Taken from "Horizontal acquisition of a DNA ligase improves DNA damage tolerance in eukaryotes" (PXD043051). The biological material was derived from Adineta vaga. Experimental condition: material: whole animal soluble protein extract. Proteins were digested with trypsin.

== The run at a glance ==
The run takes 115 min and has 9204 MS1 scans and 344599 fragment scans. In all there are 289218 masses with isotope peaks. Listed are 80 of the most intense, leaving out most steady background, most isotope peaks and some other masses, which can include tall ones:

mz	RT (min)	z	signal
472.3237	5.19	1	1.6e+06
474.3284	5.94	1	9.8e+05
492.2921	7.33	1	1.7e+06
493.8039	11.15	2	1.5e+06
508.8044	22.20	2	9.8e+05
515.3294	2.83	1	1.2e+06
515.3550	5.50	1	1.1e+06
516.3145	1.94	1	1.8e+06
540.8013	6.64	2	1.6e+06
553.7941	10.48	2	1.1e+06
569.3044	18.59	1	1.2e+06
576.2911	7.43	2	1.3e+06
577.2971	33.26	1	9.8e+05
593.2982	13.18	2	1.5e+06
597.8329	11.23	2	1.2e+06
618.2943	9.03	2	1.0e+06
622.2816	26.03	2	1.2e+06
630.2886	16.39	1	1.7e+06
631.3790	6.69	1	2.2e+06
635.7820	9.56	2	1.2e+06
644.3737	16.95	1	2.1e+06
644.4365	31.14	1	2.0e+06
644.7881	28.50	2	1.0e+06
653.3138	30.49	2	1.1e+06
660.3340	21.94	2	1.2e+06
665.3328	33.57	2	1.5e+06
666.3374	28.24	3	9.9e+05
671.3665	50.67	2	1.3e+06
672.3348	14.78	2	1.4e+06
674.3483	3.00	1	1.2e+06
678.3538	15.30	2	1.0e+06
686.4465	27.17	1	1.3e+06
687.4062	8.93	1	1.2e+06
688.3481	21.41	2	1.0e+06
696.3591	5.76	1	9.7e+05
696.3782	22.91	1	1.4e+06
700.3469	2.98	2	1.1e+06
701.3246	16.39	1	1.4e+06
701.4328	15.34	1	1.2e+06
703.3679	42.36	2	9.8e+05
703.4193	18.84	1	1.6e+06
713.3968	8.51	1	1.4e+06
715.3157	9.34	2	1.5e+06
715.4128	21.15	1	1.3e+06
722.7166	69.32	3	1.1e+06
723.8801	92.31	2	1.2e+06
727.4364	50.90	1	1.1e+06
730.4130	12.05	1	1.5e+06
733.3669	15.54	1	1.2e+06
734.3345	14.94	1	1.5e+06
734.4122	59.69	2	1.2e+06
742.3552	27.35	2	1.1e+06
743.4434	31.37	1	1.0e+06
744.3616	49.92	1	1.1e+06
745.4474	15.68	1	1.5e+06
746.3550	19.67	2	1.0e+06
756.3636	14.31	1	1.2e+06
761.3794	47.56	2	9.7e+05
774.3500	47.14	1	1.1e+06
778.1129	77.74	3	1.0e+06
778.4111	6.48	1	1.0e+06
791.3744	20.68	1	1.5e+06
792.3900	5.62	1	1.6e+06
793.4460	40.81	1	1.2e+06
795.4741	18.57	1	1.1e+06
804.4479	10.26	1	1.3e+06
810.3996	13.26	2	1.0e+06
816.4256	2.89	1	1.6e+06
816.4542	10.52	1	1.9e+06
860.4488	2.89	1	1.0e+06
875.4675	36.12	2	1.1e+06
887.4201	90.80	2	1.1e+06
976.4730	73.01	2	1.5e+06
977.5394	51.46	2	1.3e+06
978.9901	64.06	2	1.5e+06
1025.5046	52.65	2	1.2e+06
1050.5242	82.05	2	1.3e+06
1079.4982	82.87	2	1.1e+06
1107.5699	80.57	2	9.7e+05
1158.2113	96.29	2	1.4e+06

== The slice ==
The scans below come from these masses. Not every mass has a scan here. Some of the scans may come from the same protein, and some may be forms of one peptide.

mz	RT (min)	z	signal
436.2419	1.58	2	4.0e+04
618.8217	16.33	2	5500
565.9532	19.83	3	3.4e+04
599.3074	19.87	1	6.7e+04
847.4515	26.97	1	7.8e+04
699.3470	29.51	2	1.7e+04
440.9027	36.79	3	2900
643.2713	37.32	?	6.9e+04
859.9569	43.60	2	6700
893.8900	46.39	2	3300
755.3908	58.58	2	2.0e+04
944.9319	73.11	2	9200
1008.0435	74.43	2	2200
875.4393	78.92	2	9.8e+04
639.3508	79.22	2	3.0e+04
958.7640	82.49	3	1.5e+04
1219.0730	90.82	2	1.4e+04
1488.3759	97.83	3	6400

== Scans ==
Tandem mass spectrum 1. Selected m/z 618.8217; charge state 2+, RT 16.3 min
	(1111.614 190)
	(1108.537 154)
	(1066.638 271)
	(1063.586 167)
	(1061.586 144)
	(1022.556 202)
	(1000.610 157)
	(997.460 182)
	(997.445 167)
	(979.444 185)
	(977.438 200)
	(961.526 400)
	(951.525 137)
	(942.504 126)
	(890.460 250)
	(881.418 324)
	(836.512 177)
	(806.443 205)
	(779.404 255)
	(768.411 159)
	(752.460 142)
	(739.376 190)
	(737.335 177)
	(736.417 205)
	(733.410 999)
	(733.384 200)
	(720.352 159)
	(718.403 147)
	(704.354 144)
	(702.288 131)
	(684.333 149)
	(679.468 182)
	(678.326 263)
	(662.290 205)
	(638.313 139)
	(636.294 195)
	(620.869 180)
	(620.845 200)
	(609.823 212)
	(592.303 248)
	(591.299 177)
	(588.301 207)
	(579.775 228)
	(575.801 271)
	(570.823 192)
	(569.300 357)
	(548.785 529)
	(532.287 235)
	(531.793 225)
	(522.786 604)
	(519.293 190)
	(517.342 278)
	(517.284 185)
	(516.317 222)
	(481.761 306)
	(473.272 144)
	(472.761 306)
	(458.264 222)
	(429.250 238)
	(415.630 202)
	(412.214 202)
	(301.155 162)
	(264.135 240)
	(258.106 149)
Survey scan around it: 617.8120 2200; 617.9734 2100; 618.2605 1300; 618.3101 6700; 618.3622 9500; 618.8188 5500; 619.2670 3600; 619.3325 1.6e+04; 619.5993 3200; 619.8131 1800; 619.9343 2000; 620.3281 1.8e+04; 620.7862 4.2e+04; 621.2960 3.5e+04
Possible identities: no peptide assigned

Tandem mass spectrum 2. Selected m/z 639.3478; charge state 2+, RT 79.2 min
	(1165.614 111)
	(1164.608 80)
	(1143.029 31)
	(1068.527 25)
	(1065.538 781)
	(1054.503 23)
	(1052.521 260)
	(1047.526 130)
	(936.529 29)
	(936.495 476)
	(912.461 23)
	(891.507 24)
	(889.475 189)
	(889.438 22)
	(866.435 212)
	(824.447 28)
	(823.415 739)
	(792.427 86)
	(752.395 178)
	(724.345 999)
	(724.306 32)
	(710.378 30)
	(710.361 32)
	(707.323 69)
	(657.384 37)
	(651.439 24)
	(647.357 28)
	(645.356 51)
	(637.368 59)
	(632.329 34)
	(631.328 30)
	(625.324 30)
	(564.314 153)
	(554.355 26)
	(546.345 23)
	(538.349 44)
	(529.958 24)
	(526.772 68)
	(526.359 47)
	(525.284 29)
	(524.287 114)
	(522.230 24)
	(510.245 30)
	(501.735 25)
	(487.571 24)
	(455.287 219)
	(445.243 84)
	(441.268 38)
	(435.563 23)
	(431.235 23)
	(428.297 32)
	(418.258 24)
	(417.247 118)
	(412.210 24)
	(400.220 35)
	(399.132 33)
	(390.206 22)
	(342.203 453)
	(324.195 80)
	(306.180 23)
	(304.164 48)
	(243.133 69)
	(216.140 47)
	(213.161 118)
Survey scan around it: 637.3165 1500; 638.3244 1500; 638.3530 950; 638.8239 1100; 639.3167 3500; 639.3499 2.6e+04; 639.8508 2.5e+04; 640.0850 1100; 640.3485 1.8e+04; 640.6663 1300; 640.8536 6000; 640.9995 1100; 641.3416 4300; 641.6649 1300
Possible identities:
#1 LVELVC[+57.0215]FLER | almost certain
Protein: COP9 signalosome complex subunit 8 (EDS130_LOCUS39467, A0A815PJX9, Adineta ricciae)
Assignments:
b2: 213.161
int(EL): 243.133
y2: 304.164
b3-H2O: 324.195
b3: 342.203
y3-NH3: 400.220
y6++: 412.210
y3: 417.247
int(VELV): 441.268
b4: 455.287
a5: 526.359
b5: 554.355
y4: 564.314
y5-NH3: 707.323
y5: 724.345
y6: 823.415
y7: 936.495
y8-H2O: 1047.526
y8: 1065.538
y9: 1164.608
y9 isotope: 1165.614
Probable second peptide in the scan: LIWNDLFTTR, 2+, precursor 639.84. Ions: y4 524.287, y5 637.368, y6 752.395, y7 866.435, y8 1052.521

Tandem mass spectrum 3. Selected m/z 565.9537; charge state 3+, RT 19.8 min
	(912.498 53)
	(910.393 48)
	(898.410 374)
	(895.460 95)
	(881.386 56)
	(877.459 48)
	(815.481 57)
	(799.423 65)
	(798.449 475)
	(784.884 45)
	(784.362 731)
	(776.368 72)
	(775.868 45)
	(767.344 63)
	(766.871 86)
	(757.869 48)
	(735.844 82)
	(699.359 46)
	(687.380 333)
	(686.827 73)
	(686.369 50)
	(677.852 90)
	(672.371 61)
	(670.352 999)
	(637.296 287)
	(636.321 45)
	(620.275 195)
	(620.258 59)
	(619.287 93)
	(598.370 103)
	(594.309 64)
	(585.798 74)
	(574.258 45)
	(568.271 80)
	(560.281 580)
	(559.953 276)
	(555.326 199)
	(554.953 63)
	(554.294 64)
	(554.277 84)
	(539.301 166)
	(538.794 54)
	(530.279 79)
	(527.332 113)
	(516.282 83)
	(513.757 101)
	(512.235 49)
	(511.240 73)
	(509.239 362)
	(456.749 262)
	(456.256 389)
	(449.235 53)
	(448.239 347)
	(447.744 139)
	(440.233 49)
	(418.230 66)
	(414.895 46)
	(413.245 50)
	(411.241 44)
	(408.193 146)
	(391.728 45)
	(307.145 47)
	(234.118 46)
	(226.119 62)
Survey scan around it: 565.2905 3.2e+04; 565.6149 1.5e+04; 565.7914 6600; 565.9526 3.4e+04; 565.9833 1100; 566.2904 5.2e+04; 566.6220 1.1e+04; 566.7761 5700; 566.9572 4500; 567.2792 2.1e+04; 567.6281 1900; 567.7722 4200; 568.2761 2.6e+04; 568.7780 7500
Possible identities:
#1 GRIEVDKNFQTTC[+57.0215]K | more likely than not
Assignments:
y2: 307.145
y3: 408.193
b8-H2O++: 447.744
b8-NH3++: 448.239
b4: 456.256
b8++: 456.749
y4: 509.239
y8++: 513.757
a5: 527.332
b9++: 530.279
b5: 555.326
precursor-H2O+++: 559.953
precursor-NH3+++: 560.281
b10-NH3++: 585.798
b10++: 594.309
y5-H2O: 619.287
y5-NH3: 620.275
b11-NH3++: 636.321
y5: 637.296
b6: 670.352
b13-NH3++: 766.871
y6-NH3: 767.344
y6: 784.362
b7: 798.449
y7-NH3: 881.386
b8-NH3: 895.460
y7: 898.410
b8: 912.498

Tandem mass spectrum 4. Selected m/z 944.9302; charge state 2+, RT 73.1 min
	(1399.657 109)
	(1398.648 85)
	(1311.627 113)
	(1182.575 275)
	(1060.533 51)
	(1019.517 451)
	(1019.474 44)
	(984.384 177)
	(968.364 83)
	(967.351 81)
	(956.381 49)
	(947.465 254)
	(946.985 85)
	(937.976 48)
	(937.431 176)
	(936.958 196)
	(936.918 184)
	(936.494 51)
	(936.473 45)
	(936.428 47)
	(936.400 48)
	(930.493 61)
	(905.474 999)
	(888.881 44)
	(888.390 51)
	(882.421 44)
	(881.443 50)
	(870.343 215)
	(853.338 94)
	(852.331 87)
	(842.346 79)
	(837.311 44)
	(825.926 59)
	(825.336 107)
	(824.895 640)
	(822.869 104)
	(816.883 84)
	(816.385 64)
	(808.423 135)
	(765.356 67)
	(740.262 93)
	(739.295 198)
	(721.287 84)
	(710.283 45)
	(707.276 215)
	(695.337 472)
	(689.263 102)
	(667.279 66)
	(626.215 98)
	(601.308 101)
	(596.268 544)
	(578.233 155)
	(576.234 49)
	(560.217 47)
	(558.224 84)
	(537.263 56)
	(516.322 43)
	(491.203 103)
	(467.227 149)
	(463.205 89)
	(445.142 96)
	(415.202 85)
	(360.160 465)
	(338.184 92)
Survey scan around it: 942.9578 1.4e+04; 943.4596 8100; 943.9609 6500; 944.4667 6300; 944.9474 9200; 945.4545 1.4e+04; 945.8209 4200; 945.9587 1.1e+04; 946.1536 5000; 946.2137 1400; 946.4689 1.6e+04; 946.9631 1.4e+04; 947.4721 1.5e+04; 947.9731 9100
Possible identities:
#1 LMDMSEYNPLVEEYR | about even
#2 LMDMSEYNPIVEEYR | about even
The I/L forms fit the peaks equally well.
Protein: Arginase (XAT740_LOCUS45195, A0A815Z537, Adineta ricciae)
Assignments, assuming the first:
y2: 338.184
b3: 360.160
a4: 463.205
y3: 467.227
b4: 491.203
b5-H2O: 560.217
b5: 578.233
y4: 596.268
b6-H2O: 689.263
y5: 695.337
b6: 707.276
y12++: 765.356
y6: 808.423
y13++: 822.869
a7: 842.346
b7-H2O: 852.331
b7-H2O isotope: 853.338
b7: 870.343
y14++: 888.390
y7: 905.474
b8-NH3: 967.351
b8: 984.384
y8: 1019.517
y9: 1182.575
y10: 1311.627
y11: 1398.648
y11 isotope: 1399.657

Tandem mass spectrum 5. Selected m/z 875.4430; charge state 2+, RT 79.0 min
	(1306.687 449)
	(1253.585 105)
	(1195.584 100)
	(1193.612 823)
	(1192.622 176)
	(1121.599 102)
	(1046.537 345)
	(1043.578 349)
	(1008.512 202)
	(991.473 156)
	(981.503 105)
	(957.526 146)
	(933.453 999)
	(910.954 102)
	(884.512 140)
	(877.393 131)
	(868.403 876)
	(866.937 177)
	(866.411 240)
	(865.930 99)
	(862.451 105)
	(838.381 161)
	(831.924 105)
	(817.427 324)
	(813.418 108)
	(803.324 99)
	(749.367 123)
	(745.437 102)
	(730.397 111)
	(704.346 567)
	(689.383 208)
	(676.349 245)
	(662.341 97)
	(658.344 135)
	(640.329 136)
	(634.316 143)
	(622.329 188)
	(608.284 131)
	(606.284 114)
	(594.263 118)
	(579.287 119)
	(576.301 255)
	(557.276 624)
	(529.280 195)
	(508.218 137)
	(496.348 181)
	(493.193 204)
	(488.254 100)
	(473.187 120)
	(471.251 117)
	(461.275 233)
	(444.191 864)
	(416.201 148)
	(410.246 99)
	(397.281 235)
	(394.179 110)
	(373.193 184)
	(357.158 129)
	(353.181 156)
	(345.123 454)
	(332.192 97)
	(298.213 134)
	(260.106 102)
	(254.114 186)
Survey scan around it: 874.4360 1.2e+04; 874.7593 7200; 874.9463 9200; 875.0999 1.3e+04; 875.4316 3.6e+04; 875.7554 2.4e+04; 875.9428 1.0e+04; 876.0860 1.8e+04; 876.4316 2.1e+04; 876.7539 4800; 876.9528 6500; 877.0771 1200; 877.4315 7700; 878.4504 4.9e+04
Possible identities:
#1 AP[+15.9949]C[+57.0215]VIFIDEIDSVGAK | about even
Protein: AAA+ ATPase domain-containing protein (EDS130_LOCUS7217, A0A813W2L7, Adineta ricciae), if the peptide is right
Assignments:
int(C[+57.0215]V): 260.106
b3: 345.123
int(C[+57.0215]VI): 373.193
b4: 444.191
y5: 461.275
int(DEID): 473.187
a5: 529.280
b5: 557.276
y6: 576.301
a6: 676.349
y7: 689.383
b6: 704.346
b7: 817.427
precursor-NH3++: 866.937
y9: 933.453
y10: 1046.537
y11: 1193.612
y12: 1306.687

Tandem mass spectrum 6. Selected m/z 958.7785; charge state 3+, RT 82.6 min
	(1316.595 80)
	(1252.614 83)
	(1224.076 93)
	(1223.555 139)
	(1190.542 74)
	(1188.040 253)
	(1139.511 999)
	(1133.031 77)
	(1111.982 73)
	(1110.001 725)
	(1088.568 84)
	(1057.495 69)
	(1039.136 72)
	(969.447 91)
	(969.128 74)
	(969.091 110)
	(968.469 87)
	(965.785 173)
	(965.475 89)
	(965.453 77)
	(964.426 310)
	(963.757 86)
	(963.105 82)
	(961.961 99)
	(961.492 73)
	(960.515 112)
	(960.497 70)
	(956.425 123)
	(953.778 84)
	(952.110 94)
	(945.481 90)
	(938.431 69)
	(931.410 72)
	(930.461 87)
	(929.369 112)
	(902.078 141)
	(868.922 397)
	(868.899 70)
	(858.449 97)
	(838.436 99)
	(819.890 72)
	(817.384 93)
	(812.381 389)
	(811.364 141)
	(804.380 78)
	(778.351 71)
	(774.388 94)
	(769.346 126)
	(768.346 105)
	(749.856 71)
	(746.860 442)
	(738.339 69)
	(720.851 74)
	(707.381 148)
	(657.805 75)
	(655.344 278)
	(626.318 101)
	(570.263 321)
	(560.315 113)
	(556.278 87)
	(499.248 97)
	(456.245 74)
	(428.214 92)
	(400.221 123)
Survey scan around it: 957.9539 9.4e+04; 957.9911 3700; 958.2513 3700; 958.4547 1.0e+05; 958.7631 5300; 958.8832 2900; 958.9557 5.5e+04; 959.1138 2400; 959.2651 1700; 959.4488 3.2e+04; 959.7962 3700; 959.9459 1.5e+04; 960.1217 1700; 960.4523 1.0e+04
Possible identities:
#1 AVAGEAGVPFFHTSGSEFDEMFVGTGAR via the M+1 peak | highly likely
Protein: AAA+ ATPase domain-containing protein (EDS130_LOCUS7217, A0A813W2L7, Adineta ricciae)
Assignments:
a5: 400.221
b5: 428.214
b6: 499.248
b7: 556.278
y6: 560.315
b8: 655.344
y7: 707.381
y8: 838.436
y20++: 1110.001
y22++: 1188.040
y23++: 1223.555
y25++: 1316.595

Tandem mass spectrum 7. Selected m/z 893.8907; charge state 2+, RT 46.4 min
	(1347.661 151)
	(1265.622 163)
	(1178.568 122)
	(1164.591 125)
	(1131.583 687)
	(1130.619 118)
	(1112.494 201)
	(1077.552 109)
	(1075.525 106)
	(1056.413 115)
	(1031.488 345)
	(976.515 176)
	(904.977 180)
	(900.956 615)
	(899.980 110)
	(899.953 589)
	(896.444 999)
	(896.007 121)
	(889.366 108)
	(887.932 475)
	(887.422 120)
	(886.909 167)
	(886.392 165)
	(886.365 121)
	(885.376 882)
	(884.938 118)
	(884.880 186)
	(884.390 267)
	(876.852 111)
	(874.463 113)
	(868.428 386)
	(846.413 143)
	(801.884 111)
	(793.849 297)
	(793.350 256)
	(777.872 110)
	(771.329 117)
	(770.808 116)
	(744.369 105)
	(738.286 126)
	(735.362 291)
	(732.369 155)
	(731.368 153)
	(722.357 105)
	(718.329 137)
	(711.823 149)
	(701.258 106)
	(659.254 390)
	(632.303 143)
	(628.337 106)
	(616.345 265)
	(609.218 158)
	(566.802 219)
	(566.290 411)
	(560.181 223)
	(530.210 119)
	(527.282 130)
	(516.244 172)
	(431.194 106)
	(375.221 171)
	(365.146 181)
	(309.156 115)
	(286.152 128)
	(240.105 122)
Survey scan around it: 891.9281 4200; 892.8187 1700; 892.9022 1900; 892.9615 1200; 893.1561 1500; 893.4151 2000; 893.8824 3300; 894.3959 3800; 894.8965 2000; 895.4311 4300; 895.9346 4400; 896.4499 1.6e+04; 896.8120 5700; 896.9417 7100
Possible identities:
#1 NSYEDFYHDEIAQR | almost certain
Protein: F-box domain-containing protein (BJG266_LOCUS31139, A0A815C9B1, Adineta steineri)
Assignments:
y2-NH3: 286.152
b3: 365.146
y8++: 516.244
b5: 609.218
y5: 616.345
y11++: 711.823
y6: 731.368
b6-H2O: 738.286
y12++: 793.350
y12++ isotope: 793.849
y7: 868.428
precursor-H2O++: 884.880
precursor-NH3++: 885.376
y8: 1031.488
b8: 1056.413
y9: 1178.568

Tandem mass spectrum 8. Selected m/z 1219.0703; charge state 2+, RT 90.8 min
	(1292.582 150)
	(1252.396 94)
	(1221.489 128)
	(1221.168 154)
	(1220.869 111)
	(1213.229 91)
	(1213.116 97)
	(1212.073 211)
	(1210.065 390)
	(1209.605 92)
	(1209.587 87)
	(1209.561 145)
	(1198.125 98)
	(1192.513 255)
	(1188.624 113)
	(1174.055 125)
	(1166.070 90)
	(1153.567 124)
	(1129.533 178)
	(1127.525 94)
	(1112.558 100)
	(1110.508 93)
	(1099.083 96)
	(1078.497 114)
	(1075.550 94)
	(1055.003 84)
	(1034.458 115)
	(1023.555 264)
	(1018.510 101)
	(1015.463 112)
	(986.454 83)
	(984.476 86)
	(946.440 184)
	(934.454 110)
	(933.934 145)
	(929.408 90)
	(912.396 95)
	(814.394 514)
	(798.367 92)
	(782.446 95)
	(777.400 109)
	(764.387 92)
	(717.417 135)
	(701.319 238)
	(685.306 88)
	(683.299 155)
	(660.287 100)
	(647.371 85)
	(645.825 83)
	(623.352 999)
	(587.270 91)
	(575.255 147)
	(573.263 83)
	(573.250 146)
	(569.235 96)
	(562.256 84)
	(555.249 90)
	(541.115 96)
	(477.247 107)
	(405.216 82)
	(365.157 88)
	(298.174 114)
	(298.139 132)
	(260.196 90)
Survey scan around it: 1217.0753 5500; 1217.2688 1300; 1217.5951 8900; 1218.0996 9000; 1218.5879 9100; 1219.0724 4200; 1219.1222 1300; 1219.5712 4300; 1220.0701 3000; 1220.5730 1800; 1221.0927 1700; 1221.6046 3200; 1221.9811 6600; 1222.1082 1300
Possible identities: not identified

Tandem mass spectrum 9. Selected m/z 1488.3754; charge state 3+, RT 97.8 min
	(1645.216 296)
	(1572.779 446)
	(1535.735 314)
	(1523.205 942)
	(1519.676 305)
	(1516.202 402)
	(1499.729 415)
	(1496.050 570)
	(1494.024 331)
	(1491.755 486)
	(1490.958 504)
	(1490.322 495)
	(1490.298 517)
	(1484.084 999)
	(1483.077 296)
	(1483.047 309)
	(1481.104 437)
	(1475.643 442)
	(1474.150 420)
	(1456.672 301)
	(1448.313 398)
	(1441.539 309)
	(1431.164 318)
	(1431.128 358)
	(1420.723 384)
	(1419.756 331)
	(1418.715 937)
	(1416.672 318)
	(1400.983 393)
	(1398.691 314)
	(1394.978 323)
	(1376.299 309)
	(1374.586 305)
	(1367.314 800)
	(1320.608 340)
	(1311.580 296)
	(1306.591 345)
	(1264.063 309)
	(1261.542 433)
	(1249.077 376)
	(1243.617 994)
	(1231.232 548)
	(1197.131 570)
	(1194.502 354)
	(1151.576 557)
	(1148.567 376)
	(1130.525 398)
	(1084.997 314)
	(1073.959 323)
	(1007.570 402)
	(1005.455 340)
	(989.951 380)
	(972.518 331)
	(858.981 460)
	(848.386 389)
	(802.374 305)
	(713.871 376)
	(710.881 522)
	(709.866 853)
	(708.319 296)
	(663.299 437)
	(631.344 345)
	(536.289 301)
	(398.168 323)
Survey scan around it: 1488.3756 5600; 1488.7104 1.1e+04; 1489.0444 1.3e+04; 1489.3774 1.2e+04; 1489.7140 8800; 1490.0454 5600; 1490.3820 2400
Possible identities: no reliable match

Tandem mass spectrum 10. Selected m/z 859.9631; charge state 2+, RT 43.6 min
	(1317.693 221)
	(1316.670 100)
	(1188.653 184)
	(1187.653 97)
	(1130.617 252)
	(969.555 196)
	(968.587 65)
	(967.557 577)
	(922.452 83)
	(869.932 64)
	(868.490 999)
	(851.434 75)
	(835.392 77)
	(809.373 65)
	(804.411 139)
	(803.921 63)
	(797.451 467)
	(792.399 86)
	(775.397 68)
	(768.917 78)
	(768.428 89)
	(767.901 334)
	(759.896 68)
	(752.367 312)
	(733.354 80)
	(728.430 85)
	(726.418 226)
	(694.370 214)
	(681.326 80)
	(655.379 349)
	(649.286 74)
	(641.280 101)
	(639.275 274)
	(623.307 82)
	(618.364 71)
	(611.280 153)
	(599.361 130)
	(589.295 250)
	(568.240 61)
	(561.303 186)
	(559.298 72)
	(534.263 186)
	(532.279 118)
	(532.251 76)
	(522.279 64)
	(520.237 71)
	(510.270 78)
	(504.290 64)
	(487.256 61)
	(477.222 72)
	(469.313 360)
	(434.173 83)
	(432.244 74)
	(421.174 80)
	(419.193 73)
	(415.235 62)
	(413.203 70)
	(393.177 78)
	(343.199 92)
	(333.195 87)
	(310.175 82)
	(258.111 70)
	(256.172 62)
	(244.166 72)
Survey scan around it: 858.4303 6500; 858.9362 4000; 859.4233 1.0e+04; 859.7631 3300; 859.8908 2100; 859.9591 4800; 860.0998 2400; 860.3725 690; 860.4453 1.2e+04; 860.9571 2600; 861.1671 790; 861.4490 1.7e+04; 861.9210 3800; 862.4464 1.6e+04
Possible identities:
#1 IAFAEGYVAAAGEPKPK | almost certain
Protein: AAA+ ATPase domain-containing protein (EDS130_LOCUS7217, A0A813W2L7, Adineta ricciae)
Assignments:
y2: 244.166
int(AEG): 258.111
int(AFAE): 419.193
int(AEGY): 421.174
y4: 469.313
b5: 532.279
a6: 561.303
b6: 589.295
y6: 655.379
y14++: 694.370
y7: 726.418
b7: 752.367
y15++: 767.901
y8: 797.451
b8: 851.434
y9: 868.490
b9: 922.452
y10: 967.557
y11: 1130.617
y12: 1187.653
y13: 1316.670

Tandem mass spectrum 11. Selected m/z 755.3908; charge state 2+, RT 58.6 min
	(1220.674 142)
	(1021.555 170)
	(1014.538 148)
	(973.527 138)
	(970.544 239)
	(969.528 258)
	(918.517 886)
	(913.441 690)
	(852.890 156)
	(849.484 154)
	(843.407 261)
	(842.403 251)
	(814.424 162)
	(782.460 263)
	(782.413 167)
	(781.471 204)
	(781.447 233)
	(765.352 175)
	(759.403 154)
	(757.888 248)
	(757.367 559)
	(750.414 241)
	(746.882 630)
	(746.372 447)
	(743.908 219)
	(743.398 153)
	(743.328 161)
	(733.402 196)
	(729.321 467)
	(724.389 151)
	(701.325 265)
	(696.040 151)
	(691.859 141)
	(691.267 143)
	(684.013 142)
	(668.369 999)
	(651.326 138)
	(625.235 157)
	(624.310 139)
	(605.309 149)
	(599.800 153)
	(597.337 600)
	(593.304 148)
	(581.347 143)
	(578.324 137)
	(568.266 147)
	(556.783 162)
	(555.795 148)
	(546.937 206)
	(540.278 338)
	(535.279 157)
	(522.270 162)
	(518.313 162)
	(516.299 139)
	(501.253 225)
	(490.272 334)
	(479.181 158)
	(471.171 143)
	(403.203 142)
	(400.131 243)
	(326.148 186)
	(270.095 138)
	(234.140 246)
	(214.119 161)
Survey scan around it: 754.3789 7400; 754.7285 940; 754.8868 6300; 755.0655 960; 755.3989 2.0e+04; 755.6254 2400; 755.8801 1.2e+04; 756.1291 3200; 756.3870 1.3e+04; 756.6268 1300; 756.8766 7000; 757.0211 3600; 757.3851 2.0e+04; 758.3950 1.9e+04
Possible identities:
#1 FDSEIHIAPPDLR | highly likely
Protein: AAA+ ATPase domain-containing protein (EDS130_LOCUS7217, A0A813W2L7, Adineta ricciae)
Assignments:
b4: 479.181
y9++: 516.299
y5: 597.337
y6: 668.369
a6: 701.325
b6: 729.321
precursor-H2O++: 746.372
precursor-NH3++: 746.882
y7: 781.447
b7: 842.403
b7 isotope: 843.407
b8: 913.441
y8: 918.517

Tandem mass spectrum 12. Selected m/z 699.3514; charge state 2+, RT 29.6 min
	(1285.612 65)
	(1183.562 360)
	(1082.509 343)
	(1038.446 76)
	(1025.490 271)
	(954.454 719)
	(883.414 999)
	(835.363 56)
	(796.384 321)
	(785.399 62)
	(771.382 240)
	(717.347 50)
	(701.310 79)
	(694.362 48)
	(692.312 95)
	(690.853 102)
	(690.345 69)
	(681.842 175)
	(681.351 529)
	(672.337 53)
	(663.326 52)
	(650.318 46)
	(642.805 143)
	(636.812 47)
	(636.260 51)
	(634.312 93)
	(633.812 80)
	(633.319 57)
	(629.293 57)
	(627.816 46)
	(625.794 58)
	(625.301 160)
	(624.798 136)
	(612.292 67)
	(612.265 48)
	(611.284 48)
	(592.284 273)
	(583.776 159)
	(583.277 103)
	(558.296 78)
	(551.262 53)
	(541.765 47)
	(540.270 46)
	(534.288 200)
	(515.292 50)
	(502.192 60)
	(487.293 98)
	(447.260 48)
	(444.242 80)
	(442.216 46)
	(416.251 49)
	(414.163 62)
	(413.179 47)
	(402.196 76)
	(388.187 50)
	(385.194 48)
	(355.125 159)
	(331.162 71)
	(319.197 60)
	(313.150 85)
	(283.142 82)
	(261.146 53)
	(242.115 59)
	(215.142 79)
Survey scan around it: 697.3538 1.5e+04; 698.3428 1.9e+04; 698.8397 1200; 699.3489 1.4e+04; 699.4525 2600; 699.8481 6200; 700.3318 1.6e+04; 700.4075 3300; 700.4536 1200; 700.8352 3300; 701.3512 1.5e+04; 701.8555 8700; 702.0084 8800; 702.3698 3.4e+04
Possible identities:
#1 ITTGAASDFSQATK | almost certain
Protein: AAA+ ATPase domain-containing protein (EDS130_LOCUS7217, A0A813W2L7, Adineta ricciae)
Assignments:
b2: 215.142
y3: 319.197
int(TTGA): 331.162
a5: 416.251
y8++: 442.216
b5: 444.242
y4: 447.260
b6: 515.292
y5: 534.288
y11++: 541.765
y12-H2O++: 583.277
y12-NH3++: 583.776
y12++: 592.284
y13-H2O++: 633.812
y13-H2O++ isotope: 634.312
y13++: 642.805
y6: 681.351
precursor-H2O++: 690.345
b8: 717.347
y7: 796.384
y8: 883.414
y9: 954.454
y10: 1025.490
y11: 1082.509
y12: 1183.562

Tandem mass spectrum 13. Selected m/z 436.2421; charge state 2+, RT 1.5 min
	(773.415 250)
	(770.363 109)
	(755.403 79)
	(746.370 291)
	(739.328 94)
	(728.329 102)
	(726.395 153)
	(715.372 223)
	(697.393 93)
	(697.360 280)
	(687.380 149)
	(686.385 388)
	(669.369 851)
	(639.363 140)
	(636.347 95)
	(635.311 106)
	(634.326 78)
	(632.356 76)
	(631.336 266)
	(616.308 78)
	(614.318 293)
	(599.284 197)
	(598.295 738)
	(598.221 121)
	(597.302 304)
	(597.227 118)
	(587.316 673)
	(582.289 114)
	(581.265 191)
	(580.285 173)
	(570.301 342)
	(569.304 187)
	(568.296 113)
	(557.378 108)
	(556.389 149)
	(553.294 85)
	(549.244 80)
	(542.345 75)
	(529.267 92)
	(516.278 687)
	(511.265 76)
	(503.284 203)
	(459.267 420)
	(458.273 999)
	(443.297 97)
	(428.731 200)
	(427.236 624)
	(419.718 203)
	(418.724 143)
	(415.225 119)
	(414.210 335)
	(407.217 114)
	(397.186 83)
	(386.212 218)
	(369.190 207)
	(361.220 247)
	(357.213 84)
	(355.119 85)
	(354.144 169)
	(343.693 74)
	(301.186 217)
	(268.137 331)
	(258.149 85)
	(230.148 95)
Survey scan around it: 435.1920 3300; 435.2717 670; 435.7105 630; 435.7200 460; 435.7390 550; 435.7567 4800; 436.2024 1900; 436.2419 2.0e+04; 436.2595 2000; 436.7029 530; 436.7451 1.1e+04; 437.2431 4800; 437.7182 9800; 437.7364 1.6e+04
Possible identities:
#1 QREPSVR | more likely than not
Protein: Eukaryotic translation initiation factor 3 subunit D (EDS130_LOCUS30472, A0A815DMH7, Adineta ricciae), if the peptide is right
Assignments:
y3: 361.220
a3: 386.212
b3-NH3: 397.186
b3: 414.210
precursor-H2O++: 427.236
y4: 458.273
b4: 511.265
y5-H2O: 569.304
a5: 570.301
b5-H2O: 580.285
b5-NH3: 581.265
y5: 587.316
b5: 598.295
a6: 669.369
b6: 697.360
y6-NH3: 726.395

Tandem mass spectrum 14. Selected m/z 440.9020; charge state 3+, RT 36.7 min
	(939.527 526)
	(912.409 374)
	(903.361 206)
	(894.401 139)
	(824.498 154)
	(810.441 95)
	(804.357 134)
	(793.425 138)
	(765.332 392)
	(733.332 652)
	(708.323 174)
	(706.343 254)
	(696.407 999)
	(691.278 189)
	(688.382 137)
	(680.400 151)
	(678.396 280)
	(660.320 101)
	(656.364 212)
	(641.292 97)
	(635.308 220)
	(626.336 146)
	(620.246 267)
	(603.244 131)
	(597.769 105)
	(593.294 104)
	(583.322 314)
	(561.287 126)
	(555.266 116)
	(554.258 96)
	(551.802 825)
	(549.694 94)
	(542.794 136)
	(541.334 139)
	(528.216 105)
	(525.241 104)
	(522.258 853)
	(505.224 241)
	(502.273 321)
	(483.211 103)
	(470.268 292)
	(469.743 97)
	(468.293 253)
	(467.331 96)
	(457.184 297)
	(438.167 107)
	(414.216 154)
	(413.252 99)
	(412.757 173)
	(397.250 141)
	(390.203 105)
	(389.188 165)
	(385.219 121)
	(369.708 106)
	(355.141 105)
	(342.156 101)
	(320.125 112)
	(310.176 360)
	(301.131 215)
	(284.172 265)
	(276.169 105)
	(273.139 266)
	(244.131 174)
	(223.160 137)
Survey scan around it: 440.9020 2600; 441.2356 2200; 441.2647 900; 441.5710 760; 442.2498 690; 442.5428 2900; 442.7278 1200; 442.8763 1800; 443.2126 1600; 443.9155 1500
Possible identities:
#1 AFYDKIDAIHK | almost certain
Protein: Uncharacterized protein (IZO911_LOCUS24483, A0A814R0P8, Adineta steineri)
Assignments:
y2: 284.172
y7++: 412.757
y4: 468.293
y8++: 470.268
y9-H2O++: 542.794
y9++: 551.802
y5: 583.322
y6-H2O: 678.396
y6: 696.407
y7: 824.498
y8: 939.527

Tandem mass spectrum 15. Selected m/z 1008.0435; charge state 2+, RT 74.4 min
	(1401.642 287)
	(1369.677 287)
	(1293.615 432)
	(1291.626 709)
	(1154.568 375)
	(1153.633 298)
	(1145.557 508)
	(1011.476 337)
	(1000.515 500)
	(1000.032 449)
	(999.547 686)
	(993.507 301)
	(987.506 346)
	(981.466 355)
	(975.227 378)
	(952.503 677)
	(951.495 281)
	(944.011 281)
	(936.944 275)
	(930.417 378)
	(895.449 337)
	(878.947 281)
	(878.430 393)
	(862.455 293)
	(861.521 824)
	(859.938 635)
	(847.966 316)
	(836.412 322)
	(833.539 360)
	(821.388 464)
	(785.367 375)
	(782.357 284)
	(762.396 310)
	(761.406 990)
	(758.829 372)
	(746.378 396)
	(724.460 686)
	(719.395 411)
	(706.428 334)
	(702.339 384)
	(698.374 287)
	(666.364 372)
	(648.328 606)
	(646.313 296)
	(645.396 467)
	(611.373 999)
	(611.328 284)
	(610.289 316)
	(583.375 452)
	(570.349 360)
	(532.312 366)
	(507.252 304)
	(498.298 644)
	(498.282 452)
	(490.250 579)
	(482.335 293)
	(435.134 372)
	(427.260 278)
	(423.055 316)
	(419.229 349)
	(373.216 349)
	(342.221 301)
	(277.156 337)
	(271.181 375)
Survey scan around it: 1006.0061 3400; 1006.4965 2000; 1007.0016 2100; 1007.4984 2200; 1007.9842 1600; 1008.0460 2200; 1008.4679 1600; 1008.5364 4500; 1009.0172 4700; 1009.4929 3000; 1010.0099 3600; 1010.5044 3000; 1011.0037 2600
Possible identities:
#1 LLAEALLHYETLSADEVK | almost certain
Protein: AAA+ ATPase domain-containing protein (EDS130_LOCUS7217, A0A813W2L7, Adineta ricciae)
Assignments:
b4: 427.260
y4: 490.250
b5: 498.298
b6: 611.373
y11++: 646.313
y6: 648.328
b7: 724.460
y7: 761.406
b8: 861.521
y8: 862.455
y17++: 951.495
b10: 1153.633
y10: 1154.568
y11: 1291.626

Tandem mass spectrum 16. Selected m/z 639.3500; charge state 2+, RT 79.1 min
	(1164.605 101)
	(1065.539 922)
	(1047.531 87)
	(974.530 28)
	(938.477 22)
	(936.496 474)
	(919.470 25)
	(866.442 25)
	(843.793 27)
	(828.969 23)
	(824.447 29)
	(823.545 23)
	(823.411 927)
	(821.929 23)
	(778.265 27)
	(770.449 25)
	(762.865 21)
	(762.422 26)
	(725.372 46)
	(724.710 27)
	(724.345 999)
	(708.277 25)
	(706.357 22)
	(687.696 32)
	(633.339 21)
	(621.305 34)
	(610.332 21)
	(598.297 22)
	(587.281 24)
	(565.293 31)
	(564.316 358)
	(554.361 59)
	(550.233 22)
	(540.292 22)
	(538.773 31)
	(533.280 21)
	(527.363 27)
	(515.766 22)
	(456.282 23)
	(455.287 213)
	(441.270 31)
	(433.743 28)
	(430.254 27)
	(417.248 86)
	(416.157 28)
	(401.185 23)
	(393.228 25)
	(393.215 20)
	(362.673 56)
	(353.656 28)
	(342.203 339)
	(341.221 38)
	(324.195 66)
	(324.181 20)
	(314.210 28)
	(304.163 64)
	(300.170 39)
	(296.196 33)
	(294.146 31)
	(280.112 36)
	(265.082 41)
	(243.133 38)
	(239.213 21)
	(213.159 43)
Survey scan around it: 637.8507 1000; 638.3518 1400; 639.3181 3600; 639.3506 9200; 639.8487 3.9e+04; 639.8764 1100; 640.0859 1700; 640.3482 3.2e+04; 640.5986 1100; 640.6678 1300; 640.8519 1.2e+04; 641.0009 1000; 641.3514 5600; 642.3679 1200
The same precursor as scan 2 and at about the same time. Recurring here: that scan's y2, y3, y4, y5, y6, y7, y8 and y9.
Possible identities:
#1 LVELVC[+57.0215]FLER | almost certain
Protein: COP9 signalosome complex subunit 8 (EDS130_LOCUS39467, A0A815PJX9, Adineta ricciae)
Assignments:
b2: 213.159
int(EL): 243.133
y2: 304.163
a3: 314.210
b3-H2O: 324.195
b3: 342.203
y5++: 362.673
y3: 417.248
int(VELV): 441.270
b4: 455.287
y8++: 533.280
int(C[+57.0215]FLE): 550.233
b5: 554.361
y4: 564.316
y5: 724.345
y6: 823.411
y7-NH3: 919.470
y7: 936.496
b8: 974.530
y8-H2O: 1047.531
y8: 1065.539
y9: 1164.605

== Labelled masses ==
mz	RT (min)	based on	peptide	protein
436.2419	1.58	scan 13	QREPSVR (uncertain)	Eukaryotic translation initiation factor 3 subunit D (A0A815DMH7), if the peptide is right
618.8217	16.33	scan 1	no label	-
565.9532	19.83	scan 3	GRIEVDKNFQTTC[+57.0215]K (uncertain)	-
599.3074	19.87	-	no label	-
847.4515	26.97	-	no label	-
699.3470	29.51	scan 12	ITTGAASDFSQATK	AAA+ ATPase domain-containing protein (A0A813W2L7)
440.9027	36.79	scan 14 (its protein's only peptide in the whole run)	AFYDKIDAIHK	Uncharacterized protein (A0A814R0P8) (rests on one peptide)
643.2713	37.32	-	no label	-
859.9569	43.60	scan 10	IAFAEGYVAAAGEPKPK	AAA+ ATPase domain-containing protein (A0A813W2L7)
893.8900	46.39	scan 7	NSYEDFYHDEIAQR	F-box domain-containing protein (A0A815C9B1)
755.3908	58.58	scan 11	FDSEIHIAPPDLR	AAA+ ATPase domain-containing protein (A0A813W2L7)
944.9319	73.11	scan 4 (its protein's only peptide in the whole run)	LMDMSEYNPLVEEYR (I or L uncertain)	Arginase (A0A815Z537) (rests on one peptide)
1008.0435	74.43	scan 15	LLAEALLHYETLSADEVK	AAA+ ATPase domain-containing protein (A0A813W2L7)
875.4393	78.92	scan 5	AP[+15.9949]C[+57.0215]VIFIDEIDSVGAK (uncertain)	AAA+ ATPase domain-containing protein (A0A813W2L7), if the peptide is right
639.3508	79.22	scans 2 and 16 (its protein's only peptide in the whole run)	LVELVC[+57.0215]FLER	COP9 signalosome complex subunit 8 (A0A815PJX9) (rests on one peptide)
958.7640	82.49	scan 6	AVAGEAGVPFFHTSGSEFDEMFVGTGAR via the M+1 peak	AAA+ ATPase domain-containing protein (A0A813W2L7)
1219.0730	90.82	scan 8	no label	-
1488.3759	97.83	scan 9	no label	-

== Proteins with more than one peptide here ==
- Scans 6, 10, 11, 12 and 15: 5 peptides of AAA+ ATPase domain-containing protein (EDS130_LOCUS7217, A0A813W2L7, Adineta ricciae). These scans cover residues 224-240, 352-379, 459-471, 631-644 and 717-734 of its 744 residues. Scan 5 may belong here too.